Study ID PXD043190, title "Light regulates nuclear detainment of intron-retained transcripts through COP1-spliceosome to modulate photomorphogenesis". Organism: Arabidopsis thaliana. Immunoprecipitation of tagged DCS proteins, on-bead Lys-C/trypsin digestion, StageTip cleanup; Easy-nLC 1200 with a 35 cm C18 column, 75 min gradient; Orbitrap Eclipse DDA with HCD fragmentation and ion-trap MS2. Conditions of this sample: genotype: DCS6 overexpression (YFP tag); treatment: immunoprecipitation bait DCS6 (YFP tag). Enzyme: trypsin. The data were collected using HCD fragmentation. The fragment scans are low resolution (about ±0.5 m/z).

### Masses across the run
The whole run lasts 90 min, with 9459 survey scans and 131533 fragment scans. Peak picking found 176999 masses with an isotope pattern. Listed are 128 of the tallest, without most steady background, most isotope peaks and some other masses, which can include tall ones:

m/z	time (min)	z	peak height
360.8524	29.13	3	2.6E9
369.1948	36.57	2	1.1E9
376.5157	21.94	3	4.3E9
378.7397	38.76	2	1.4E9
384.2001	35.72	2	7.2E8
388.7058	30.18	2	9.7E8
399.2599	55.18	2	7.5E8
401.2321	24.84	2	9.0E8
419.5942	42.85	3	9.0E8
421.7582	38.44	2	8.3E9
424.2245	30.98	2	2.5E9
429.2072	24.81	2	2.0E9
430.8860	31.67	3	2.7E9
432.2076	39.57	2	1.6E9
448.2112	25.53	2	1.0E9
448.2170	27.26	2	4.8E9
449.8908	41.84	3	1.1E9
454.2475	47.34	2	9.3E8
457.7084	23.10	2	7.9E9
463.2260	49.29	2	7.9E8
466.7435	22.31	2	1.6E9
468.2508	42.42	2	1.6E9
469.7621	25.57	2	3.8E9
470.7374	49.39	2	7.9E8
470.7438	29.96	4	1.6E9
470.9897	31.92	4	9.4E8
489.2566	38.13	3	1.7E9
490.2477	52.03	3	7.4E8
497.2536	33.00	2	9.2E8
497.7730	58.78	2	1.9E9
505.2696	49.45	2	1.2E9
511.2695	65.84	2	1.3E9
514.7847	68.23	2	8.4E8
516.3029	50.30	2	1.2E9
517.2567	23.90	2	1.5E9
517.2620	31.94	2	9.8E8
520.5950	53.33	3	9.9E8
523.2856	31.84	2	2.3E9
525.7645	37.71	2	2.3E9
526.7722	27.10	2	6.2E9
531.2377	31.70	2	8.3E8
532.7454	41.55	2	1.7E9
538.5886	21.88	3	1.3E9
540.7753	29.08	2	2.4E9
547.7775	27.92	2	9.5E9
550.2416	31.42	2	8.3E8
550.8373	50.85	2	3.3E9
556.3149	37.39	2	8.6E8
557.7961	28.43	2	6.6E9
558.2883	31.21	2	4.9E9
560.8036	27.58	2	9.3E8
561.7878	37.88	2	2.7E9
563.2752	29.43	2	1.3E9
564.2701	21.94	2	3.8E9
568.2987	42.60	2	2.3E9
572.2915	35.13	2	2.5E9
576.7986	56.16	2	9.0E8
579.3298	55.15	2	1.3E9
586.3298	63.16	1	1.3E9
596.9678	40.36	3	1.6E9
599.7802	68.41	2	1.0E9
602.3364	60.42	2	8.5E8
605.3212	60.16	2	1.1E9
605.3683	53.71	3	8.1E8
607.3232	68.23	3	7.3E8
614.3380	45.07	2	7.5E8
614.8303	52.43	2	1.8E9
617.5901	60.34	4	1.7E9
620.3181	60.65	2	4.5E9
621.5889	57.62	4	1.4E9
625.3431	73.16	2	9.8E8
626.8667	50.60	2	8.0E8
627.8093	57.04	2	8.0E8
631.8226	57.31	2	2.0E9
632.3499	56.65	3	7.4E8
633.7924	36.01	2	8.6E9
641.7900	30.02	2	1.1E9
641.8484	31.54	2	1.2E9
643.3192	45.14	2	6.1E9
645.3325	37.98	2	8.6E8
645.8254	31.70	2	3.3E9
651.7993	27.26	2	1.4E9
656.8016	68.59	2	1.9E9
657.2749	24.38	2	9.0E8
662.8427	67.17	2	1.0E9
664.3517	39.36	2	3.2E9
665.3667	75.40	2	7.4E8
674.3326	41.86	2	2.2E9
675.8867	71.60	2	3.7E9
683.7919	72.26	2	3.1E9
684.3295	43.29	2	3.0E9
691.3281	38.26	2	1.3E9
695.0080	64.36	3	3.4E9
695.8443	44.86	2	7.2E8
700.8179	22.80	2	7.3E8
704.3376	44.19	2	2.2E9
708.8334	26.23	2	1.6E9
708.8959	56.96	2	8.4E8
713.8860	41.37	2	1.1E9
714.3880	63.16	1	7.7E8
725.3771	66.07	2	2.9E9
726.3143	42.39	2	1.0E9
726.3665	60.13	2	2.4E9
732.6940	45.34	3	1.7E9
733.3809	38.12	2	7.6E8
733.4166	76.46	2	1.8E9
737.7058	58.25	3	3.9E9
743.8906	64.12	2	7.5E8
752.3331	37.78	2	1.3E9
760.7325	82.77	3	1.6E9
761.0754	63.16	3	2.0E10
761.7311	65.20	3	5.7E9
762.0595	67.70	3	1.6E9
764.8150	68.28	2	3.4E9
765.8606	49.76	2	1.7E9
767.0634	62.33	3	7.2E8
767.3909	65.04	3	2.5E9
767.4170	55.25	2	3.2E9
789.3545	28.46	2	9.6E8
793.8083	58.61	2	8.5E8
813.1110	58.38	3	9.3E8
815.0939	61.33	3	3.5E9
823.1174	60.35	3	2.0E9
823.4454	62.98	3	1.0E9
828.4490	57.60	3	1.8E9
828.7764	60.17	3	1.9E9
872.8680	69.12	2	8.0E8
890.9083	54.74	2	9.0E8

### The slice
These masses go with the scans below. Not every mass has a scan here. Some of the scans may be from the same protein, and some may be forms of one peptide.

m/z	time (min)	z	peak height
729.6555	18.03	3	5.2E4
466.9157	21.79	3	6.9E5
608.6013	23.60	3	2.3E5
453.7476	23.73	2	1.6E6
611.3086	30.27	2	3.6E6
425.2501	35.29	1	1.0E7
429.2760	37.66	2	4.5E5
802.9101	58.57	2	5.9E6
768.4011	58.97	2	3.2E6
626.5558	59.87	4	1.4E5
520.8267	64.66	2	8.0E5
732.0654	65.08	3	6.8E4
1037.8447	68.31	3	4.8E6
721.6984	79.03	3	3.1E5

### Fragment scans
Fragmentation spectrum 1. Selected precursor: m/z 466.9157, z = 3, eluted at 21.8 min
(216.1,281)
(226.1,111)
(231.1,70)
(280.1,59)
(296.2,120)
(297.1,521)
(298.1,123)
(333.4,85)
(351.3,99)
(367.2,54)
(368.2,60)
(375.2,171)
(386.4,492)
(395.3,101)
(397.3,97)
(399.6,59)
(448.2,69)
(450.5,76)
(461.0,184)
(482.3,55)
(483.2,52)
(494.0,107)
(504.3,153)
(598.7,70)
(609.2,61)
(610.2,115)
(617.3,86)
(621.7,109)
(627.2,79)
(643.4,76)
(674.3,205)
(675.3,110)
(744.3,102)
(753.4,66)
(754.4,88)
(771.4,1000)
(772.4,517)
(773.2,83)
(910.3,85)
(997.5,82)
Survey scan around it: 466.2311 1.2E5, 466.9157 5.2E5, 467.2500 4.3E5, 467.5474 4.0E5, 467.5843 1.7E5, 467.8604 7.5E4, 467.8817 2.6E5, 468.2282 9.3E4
Possible sequences:
  QGQVSKPGLEGGNK - 99%
Peaks accounted for: 771.4 = y8, 297.1 = b3-NH3, 772.4 = y8 13C, 386.4 = y8++, 674.3 = y7, 461.0 = p-H2O+++, 375.2 = y4, 504.3 = y5, 296.2 = b3-H2O, 675.3 = y7 13C, 494.0 = y10++, 754.4 = y8-NH3 or a8, 617.3 = y6, 450.5 = y9++, 448.2 = b9++, 753.4 = y8-H2O, 482.3 = b5-H2O

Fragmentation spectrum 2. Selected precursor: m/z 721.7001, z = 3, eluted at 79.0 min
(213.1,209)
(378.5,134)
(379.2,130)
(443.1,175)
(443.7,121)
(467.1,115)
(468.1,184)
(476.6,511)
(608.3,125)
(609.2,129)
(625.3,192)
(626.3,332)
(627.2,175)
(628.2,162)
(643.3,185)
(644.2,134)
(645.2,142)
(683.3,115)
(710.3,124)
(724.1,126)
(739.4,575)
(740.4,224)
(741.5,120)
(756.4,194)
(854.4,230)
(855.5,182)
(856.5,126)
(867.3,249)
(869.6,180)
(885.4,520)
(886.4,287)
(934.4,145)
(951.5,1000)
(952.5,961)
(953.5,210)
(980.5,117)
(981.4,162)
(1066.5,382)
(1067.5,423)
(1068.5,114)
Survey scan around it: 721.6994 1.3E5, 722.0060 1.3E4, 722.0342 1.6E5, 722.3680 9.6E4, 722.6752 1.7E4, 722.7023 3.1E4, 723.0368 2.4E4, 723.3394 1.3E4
Possible sequences:
  QEQGSLLELVDPDLGTSFSK - 99%
Peaks accounted for: 951.5 = y9, 739.4 = y7, 885.4 = b8, 476.6 = y9++, 1066.5 = y10, 626.3 = y6, 886.4 = b8 13C, 854.4 = y8, 740.4 = y7 13C, 756.4 = b7, 625.3 = b6-H2O, 643.3 = b6, 468.1 = y4, 627.2 = y6 13C, 981.4 = b9-NH3, 608.3 = y6-H2O, 980.5 = b9-H2O

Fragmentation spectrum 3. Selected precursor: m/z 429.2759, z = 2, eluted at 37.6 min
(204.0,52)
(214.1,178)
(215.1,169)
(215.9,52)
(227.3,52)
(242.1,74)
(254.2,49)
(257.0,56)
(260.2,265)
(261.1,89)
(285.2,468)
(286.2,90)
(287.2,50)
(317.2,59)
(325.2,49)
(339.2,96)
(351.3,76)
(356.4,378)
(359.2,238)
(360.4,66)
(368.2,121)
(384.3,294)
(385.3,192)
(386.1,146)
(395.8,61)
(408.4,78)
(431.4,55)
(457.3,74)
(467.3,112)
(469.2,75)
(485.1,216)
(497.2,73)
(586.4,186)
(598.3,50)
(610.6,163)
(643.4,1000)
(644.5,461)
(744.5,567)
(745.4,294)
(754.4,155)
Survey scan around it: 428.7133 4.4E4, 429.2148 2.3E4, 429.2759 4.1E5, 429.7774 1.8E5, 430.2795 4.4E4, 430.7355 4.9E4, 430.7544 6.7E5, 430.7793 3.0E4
Possible sequences:
  LTGGVAVIK - 99%
Peaks accounted for: 643.4 = y7, 744.5 = y8, 644.5 = y7 13C, 745.4 = y8 13C, 260.2 = y2, 359.2 = y3, 586.4 = y6, 215.1 = b2, 215.9 = y4++, 598.3 = b7, 254.2 = b3-H2O

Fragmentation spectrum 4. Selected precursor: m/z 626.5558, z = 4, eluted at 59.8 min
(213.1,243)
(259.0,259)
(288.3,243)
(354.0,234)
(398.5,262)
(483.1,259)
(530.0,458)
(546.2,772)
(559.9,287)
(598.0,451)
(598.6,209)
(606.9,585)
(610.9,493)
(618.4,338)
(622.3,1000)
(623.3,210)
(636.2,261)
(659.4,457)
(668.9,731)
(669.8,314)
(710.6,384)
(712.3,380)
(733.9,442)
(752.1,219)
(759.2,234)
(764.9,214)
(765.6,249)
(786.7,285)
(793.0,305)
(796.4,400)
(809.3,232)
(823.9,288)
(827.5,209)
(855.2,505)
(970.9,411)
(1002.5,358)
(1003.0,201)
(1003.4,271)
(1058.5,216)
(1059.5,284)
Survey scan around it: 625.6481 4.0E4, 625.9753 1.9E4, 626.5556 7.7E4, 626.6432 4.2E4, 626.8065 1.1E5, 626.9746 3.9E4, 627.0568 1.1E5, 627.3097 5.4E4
Possible sequences:
  KEELPDDKEM[+15.9949]TIFDHLEELR - 99%
Peaks accounted for: 622.3 = p-H2O++++, 546.2 = y4, 668.9 = y16+++, 530.0 = y8++, 659.4 = y5, 598.0 = y14+++, 796.4 = y6, 710.6 = y11++, 712.3 = b6, 1002.5 = y16++, 559.9 = y13+++, 1059.5 = y17++, 483.1 = b4-NH3, 288.3 = y2, 809.3 = b7-H2O, 1058.5 = y8, 827.5 = b7

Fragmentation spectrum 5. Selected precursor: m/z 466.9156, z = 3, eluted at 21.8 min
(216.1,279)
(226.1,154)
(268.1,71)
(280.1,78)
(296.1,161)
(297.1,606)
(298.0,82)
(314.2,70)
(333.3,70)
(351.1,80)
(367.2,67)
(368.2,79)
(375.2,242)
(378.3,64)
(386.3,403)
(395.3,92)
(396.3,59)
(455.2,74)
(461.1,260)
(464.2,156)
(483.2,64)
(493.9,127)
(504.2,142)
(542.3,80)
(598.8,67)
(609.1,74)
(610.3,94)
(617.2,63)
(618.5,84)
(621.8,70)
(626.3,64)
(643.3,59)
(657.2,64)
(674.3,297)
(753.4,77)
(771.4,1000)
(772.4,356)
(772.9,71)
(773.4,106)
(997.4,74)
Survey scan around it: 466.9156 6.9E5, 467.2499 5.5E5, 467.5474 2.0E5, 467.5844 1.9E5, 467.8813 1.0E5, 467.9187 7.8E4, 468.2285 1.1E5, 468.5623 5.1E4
Same precursor as scan 1 and at about the same time. Recurring here: scan 1's y4, y5, y6, y7, y8, y8++ and y10++.
Possible sequences:
  QGQVSKPGLEGGNK - 99%
Peaks accounted for: 771.4 = y8, 297.1 = b3-NH3, 386.3 = y8++, 772.4 = y8 13C, 674.3 = y7, 461.1 = p-H2O+++, 375.2 = y4, 296.1 = b3-H2O, 504.2 = y5, 493.9 = y10++, 610.3 = b6-H2O, 395.3 = b4-H2O, 753.4 = y8-H2O, 314.2 = b3, 483.2 = b5-NH3, 617.2 = y6

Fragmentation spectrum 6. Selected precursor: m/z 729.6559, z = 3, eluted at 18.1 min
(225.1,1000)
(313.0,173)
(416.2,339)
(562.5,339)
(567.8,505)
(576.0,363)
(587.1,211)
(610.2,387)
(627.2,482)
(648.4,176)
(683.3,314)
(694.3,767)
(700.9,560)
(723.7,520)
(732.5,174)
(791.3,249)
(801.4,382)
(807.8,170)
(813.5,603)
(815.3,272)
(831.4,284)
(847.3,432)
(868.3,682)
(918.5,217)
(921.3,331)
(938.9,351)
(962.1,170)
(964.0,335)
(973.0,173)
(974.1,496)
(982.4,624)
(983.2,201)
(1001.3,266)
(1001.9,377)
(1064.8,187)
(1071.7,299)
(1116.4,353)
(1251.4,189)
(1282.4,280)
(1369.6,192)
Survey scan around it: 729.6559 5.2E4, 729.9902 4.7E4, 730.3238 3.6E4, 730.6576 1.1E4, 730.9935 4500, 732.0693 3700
Possible sequences:
  SHSSSSDISNNHSDSTQPATK - 90%
Peaks accounted for: 225.1 = b2, 694.3 = y13++, 982.4 = y19++, 813.5 = b16-H2O++, 700.9 = y20+++, 723.7 = p-H2O+++, 627.2 = b12++, 847.3 = y8, 801.4 = b8, 1116.4 = b11, 938.9 = y18++, 416.2 = y4, 1071.7 = y10, 1369.6 = y13-NH3, 732.5 = y7, 973.0 = y19-H2O++, 807.8 = y15++

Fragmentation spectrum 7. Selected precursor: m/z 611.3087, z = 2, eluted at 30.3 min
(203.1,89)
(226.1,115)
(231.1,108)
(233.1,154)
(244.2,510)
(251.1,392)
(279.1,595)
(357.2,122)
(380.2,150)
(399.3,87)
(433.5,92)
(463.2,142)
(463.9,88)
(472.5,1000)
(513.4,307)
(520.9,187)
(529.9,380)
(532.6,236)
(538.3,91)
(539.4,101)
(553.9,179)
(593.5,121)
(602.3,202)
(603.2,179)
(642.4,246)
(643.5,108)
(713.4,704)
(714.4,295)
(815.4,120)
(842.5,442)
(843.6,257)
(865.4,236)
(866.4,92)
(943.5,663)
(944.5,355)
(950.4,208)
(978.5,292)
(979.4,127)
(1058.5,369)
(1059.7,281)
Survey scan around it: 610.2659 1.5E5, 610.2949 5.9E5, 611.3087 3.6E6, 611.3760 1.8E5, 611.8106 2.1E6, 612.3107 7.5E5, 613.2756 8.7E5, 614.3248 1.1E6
Possible sequences:
  YDTEAERLPK - 99%
Peaks accounted for: 472.5 = y8++, 713.4 = y6, 943.5 = y8, 279.1 = b2, 244.2 = y2, 842.5 = y7, 251.1 = a2, 529.9 = y9++, 1058.5 = y9, 944.5 = y8 13C, 513.4 = y4, 714.4 = y6 13C, 978.5 = b8, 1059.7 = y9 13C, 843.6 = y7 13C, 642.4 = y5, 865.4 = b7, 950.4 = a8, 602.3 = p-H2O++, 520.9 = y9-H2O++, 380.2 = b3, 979.4 = b8 13C, 357.2 = y3, 226.1 = y2-H2O, 643.5 = y5 13C, 866.4 = b7 13C, 538.3 = b9++

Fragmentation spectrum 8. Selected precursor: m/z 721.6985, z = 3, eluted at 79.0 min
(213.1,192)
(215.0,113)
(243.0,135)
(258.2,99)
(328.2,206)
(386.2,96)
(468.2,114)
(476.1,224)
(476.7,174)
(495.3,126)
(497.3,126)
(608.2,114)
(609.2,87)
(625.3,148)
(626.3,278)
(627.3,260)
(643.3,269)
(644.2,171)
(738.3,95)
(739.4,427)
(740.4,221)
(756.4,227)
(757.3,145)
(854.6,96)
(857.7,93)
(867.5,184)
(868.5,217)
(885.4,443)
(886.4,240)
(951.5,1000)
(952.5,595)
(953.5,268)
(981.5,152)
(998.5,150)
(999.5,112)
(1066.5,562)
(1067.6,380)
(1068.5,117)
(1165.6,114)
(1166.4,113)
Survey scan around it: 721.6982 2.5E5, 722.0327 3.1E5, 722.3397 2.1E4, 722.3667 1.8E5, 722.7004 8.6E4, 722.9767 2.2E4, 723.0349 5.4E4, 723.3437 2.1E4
Same precursor as scan 2 and at about the same time. Recurring here: that scan's b6, b7, b8, y4, y7, y8, y9 and y10.
Possible sequences:
  QEQGSLLELVDPDLGTSFSK - 99%
Peaks accounted for: 951.5 = y9, 952.5 = y9 13C, 1066.5 = y10, 885.4 = b8, 739.4 = y7, 1067.6 = y10 13C, 626.3 = y6 or b6-NH3, 643.3 = b6, 886.4 = b8 13C, 756.4 = b7, 740.4 = y7 13C, 868.5 = b8-NH3, 867.5 = b8-H2O, 981.5 = b9-NH3, 998.5 = b9, 625.3 = b6-H2O, 1165.6 = y11, 468.2 = y4, 608.2 = y6-H2O, 999.5 = b9 13C, 258.2 = b2, 854.6 = y8, 386.2 = b3, 738.3 = b7-H2O

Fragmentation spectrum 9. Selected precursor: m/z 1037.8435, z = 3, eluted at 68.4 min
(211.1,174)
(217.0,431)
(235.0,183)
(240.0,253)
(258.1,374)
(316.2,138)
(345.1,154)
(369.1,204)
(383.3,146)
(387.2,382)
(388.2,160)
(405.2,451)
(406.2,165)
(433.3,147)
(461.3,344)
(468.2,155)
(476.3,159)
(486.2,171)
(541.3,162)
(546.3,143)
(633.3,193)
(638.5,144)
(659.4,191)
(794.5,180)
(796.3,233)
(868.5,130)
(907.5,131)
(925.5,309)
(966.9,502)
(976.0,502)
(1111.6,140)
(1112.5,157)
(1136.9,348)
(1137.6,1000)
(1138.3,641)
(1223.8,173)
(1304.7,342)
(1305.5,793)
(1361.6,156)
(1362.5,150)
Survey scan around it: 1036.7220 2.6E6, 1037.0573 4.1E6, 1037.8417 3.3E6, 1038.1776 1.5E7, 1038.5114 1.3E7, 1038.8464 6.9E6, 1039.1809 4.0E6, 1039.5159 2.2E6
Possible sequences:
  STSEVYGDPLIHPQPESYWGNVNPIGVR - 90%
Peaks accounted for: 1137.6 = y20++, 405.2 = b4, 387.2 = b4-H2O, 258.1 = b3-H2O, 1304.7 = y23++, 925.5 = y9, 794.5 = y14++, 486.2 = b5-H2O, 406.2 = b4 13C, 541.3 = y5, 476.3 = a5, 1361.6 = y12, 1362.5 = y12 13C, 1111.6 = y10, 868.5 = y8

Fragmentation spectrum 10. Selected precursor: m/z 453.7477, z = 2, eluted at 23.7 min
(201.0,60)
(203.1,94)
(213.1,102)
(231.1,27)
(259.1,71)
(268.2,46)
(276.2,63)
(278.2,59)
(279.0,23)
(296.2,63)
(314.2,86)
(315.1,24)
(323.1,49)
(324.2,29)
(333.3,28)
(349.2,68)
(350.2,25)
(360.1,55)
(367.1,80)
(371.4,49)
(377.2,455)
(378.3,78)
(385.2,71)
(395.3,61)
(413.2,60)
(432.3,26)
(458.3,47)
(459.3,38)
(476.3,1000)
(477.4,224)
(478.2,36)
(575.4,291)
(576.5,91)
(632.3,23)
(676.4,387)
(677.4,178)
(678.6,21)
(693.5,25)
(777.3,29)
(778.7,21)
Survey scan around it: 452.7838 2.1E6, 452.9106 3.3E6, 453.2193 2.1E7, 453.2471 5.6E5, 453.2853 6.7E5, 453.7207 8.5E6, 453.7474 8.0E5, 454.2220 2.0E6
Possible sequences:
  ETTVVTTR - 99%
Peaks accounted for: 476.3 = y4, 377.2 = y3, 676.4 = y6, 575.4 = y5, 477.4 = y4 13C, 677.4 = y6 13C, 213.1 = b2-H2O, 203.1 = a2, 576.5 = y5 13C, 314.2 = b3-H2O, 378.3 = y3 13C, 259.1 = y2-NH3, 276.2 = y2, 413.2 = b4-H2O, 360.1 = y3-NH3, 458.3 = y4-H2O, 231.1 = b2

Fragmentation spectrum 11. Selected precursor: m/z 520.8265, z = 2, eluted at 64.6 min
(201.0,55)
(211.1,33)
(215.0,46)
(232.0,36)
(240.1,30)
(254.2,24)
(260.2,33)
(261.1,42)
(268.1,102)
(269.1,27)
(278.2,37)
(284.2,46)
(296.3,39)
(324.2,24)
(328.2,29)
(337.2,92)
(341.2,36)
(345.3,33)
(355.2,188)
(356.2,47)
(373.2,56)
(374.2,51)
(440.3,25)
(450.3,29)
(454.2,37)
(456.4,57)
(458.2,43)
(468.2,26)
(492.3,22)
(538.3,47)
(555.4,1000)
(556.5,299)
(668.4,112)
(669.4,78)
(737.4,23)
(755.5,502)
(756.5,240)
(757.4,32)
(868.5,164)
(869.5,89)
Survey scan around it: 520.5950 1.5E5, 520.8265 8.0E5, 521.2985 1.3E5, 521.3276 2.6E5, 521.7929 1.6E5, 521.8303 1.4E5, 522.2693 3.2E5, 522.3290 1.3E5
Possible sequences:
  ATISLPIIGR - 99%
Peaks accounted for: 555.4 = y5, 755.5 = y7, 556.5 = y5 13C, 756.5 = y7 13C, 355.2 = b4-H2O, 868.5 = y8, 668.4 = y6, 268.1 = b3-H2O, 869.5 = y8 13C, 373.2 = b4, 538.3 = y5-NH3, 215.0 = y2-NH3, 458.2 = y4, 278.2 = y5++, 232.0 = y2, 328.2 = y3-NH3, 468.2 = b5-H2O, 440.3 = y4-H2O, 737.4 = y7-H2O

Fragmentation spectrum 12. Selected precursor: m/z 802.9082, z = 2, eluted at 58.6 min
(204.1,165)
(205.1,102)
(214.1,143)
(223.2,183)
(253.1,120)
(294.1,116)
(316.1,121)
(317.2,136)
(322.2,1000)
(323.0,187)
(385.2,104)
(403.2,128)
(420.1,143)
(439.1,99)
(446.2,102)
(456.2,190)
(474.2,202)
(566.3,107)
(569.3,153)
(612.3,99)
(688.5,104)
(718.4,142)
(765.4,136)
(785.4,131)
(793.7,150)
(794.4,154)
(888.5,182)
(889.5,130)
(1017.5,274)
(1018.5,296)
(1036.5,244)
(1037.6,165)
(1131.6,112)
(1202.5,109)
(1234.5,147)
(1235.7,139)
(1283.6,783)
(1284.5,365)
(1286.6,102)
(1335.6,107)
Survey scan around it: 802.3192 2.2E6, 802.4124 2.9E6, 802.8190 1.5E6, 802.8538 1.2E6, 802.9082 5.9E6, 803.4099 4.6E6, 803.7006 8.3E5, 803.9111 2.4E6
Possible sequences:
  LREGLPLMEEDFR - 90%
Peaks accounted for: 322.2 = y2, 1283.6 = b11, 1284.5 = b11 13C, 1018.5 = y8-H2O, 1036.5 = y8, 456.2 = b4, 1037.6 = y8 13C, 569.3 = b5, 420.1 = y3-NH3, 253.1 = b2-NH3, 1131.6 = y9-H2O, 1335.6 = y11, 566.3 = y4, 439.1 = b4-NH3

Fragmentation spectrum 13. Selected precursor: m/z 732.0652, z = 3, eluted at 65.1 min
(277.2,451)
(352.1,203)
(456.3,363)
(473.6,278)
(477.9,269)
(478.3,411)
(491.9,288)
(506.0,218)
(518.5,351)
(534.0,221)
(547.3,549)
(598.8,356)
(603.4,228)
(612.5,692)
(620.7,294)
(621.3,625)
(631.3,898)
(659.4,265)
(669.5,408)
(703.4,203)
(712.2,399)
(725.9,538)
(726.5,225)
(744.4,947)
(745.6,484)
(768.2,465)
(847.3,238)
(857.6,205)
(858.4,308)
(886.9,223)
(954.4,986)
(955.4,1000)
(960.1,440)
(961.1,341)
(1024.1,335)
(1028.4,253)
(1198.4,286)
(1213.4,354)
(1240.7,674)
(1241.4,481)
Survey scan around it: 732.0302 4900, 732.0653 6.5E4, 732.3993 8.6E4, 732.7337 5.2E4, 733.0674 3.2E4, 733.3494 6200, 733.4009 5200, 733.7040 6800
Possible sequences:
  FELIRHDVTEPLLIEVDR - 99%
Peaks accounted for: 954.4 = y8, 744.4 = y6, 631.3 = y5, 1240.7 = b10, 621.3 = b10++, 725.9 = b12++, 745.6 = y6 13C, 768.2 = y13++, 277.2 = b2, 669.5 = b11++, 456.3 = b7++, 518.5 = y4, 1024.1 = y17++, 477.9 = y8++, 659.4 = b5, 506.0 = b8++, 857.6 = y7

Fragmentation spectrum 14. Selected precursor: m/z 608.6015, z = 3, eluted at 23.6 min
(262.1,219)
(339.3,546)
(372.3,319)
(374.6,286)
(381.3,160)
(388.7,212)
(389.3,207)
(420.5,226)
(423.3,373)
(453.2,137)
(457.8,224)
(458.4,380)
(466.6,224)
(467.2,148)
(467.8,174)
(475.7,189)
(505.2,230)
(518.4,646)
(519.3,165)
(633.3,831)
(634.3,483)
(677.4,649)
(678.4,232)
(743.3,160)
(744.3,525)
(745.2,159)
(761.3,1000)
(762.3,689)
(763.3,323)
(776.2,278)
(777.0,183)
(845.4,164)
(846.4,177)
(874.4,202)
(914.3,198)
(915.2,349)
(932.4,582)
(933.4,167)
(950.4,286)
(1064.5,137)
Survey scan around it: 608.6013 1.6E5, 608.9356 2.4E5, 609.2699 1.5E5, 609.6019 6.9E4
Possible sequences:
  DHDHGDVSSIQDQQSR - 99%
Peaks accounted for: 761.3 = y6, 633.3 = y5, 677.4 = b6, 518.4 = y4, 339.3 = b6++, 423.3 = b8-H2O++, 950.4 = b9, 776.2 = b7, 678.4 = b6 13C, 505.2 = b4, 262.1 = y2, 388.7 = b7++, 874.4 = y7, 475.7 = b9++, 519.3 = y4 13C, 845.4 = b8-H2O, 381.3 = y6++, 743.3 = y6-H2O

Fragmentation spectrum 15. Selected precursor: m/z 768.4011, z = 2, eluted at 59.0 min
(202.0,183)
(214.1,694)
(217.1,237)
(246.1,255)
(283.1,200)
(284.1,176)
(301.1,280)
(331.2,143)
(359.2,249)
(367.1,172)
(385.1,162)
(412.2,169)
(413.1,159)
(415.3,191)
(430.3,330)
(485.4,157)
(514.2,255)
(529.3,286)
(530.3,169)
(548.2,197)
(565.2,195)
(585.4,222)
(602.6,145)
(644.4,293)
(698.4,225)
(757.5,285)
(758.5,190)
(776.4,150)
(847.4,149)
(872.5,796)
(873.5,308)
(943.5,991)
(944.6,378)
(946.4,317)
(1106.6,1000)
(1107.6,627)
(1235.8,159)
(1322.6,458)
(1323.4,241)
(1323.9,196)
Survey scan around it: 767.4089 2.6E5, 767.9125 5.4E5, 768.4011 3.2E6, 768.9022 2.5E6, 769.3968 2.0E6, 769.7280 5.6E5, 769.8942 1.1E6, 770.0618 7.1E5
Possible sequences:
  VNSEYADLDVAIVK - 99%
Peaks accounted for: 1106.6 = y10, 943.5 = y9, 872.5 = y8, 214.1 = b2, 1107.6 = y10 13C, 1322.6 = y12, 944.6 = y9 13C, 430.3 = y4, 873.5 = y8 13C, 644.4 = y6, 529.3 = y5, 757.5 = y7, 301.1 = b3, 246.1 = y2, 359.2 = y3, 283.1 = b3-H2O, 565.2 = a5, 412.2 = y4-H2O or b4-H2O, 1235.8 = y11

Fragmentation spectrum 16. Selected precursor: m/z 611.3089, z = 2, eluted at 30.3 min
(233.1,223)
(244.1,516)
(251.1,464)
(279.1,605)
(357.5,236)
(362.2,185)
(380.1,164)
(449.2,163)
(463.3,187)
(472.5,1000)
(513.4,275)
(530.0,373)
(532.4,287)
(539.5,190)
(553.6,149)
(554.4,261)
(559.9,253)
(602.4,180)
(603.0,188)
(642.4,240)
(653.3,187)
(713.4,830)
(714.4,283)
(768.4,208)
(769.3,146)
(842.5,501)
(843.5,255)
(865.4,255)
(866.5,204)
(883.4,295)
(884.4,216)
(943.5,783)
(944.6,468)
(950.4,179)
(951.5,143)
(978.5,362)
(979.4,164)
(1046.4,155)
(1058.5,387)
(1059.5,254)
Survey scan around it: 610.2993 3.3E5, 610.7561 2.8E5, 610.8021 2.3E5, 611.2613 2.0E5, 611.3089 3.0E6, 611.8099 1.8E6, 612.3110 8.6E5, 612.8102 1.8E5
The same precursor as scan 7 and at about the same time. Shared peaks include scan 7's y4, y5, y6, y7, y8, y8++, y9 and y9++.
Possible sequences:
  YDTEAERLPK - 99%
Peaks accounted for: 472.5 = y8++, 713.4 = y6, 943.5 = y8, 279.1 = b2, 244.1 = y2, 842.5 = y7, 944.6 = y8 13C, 251.1 = a2, 1058.5 = y9, 530.0 = y9++, 978.5 = b8, 714.4 = y6 13C, 513.4 = y4, 843.5 = y7 13C, 865.4 = b7, 1059.5 = y9 13C, 642.4 = y5, 357.5 = y6++ or y3, 362.2 = b3-H2O, 602.4 = p-H2O++, 979.4 = b8 13C, 380.1 = b3

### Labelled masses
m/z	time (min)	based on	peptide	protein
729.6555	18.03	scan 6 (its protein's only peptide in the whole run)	SHSSSSDISNNHSDSTQPATK	DOF4.6 (rests on one peptide)
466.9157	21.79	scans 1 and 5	QGQVSKPGLEGGNK	AT4g30600/F17I23_60 (Q9M0A0)
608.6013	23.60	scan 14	DHDHGDVSSIQDQQSR	F27K7.14
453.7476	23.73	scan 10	ETTVVTTR	MDF20.5
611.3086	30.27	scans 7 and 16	YDTEAERLPK	At2g01600
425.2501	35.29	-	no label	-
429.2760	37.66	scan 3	LTGGVAVIK	CPN60A2
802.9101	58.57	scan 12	LREGLPLMEEDFR	UXS3 (or a close relative)
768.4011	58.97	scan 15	VNSEYADLDVAIVK	At2g01600
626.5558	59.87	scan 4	KEELPDDKEM[+15.9949]TIFDHLEELR	TATC
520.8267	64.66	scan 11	ATISLPIIGR	F27K7.14
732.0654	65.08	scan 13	FELIRHDVTEPLLIEVDR	UXS3
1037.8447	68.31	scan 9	STSEVYGDPLIHPQPESYWGNVNPIGVR	UXS3 (or a close relative)
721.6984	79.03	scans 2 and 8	QEQGSLLELVDPDLGTSFSK	At1g53430 (or a close relative)

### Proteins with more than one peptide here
- Scans 7, 15 and 16: 2 peptides of Putative clathrin assembly protein At2g01600 (At2g01600, Q8LBH2). These scans cover residues 25-38 and 159-168 of its 571 residues.
- Scans 9, 12 and 13: 3 peptides of UDP-glucuronic acid decarboxylase 3 (UXS3, Q9FIE8). These scans cover residues 80-97, 143-170 and 322-334 of its 342 residues. 2 of the peptides could also come from a close relative.
- Scans 11 and 14: 2 peptides of F27J15.26 (F27K7.14, Q9M997). These scans cover residues 421-430 and 442-457 of its 608 residues.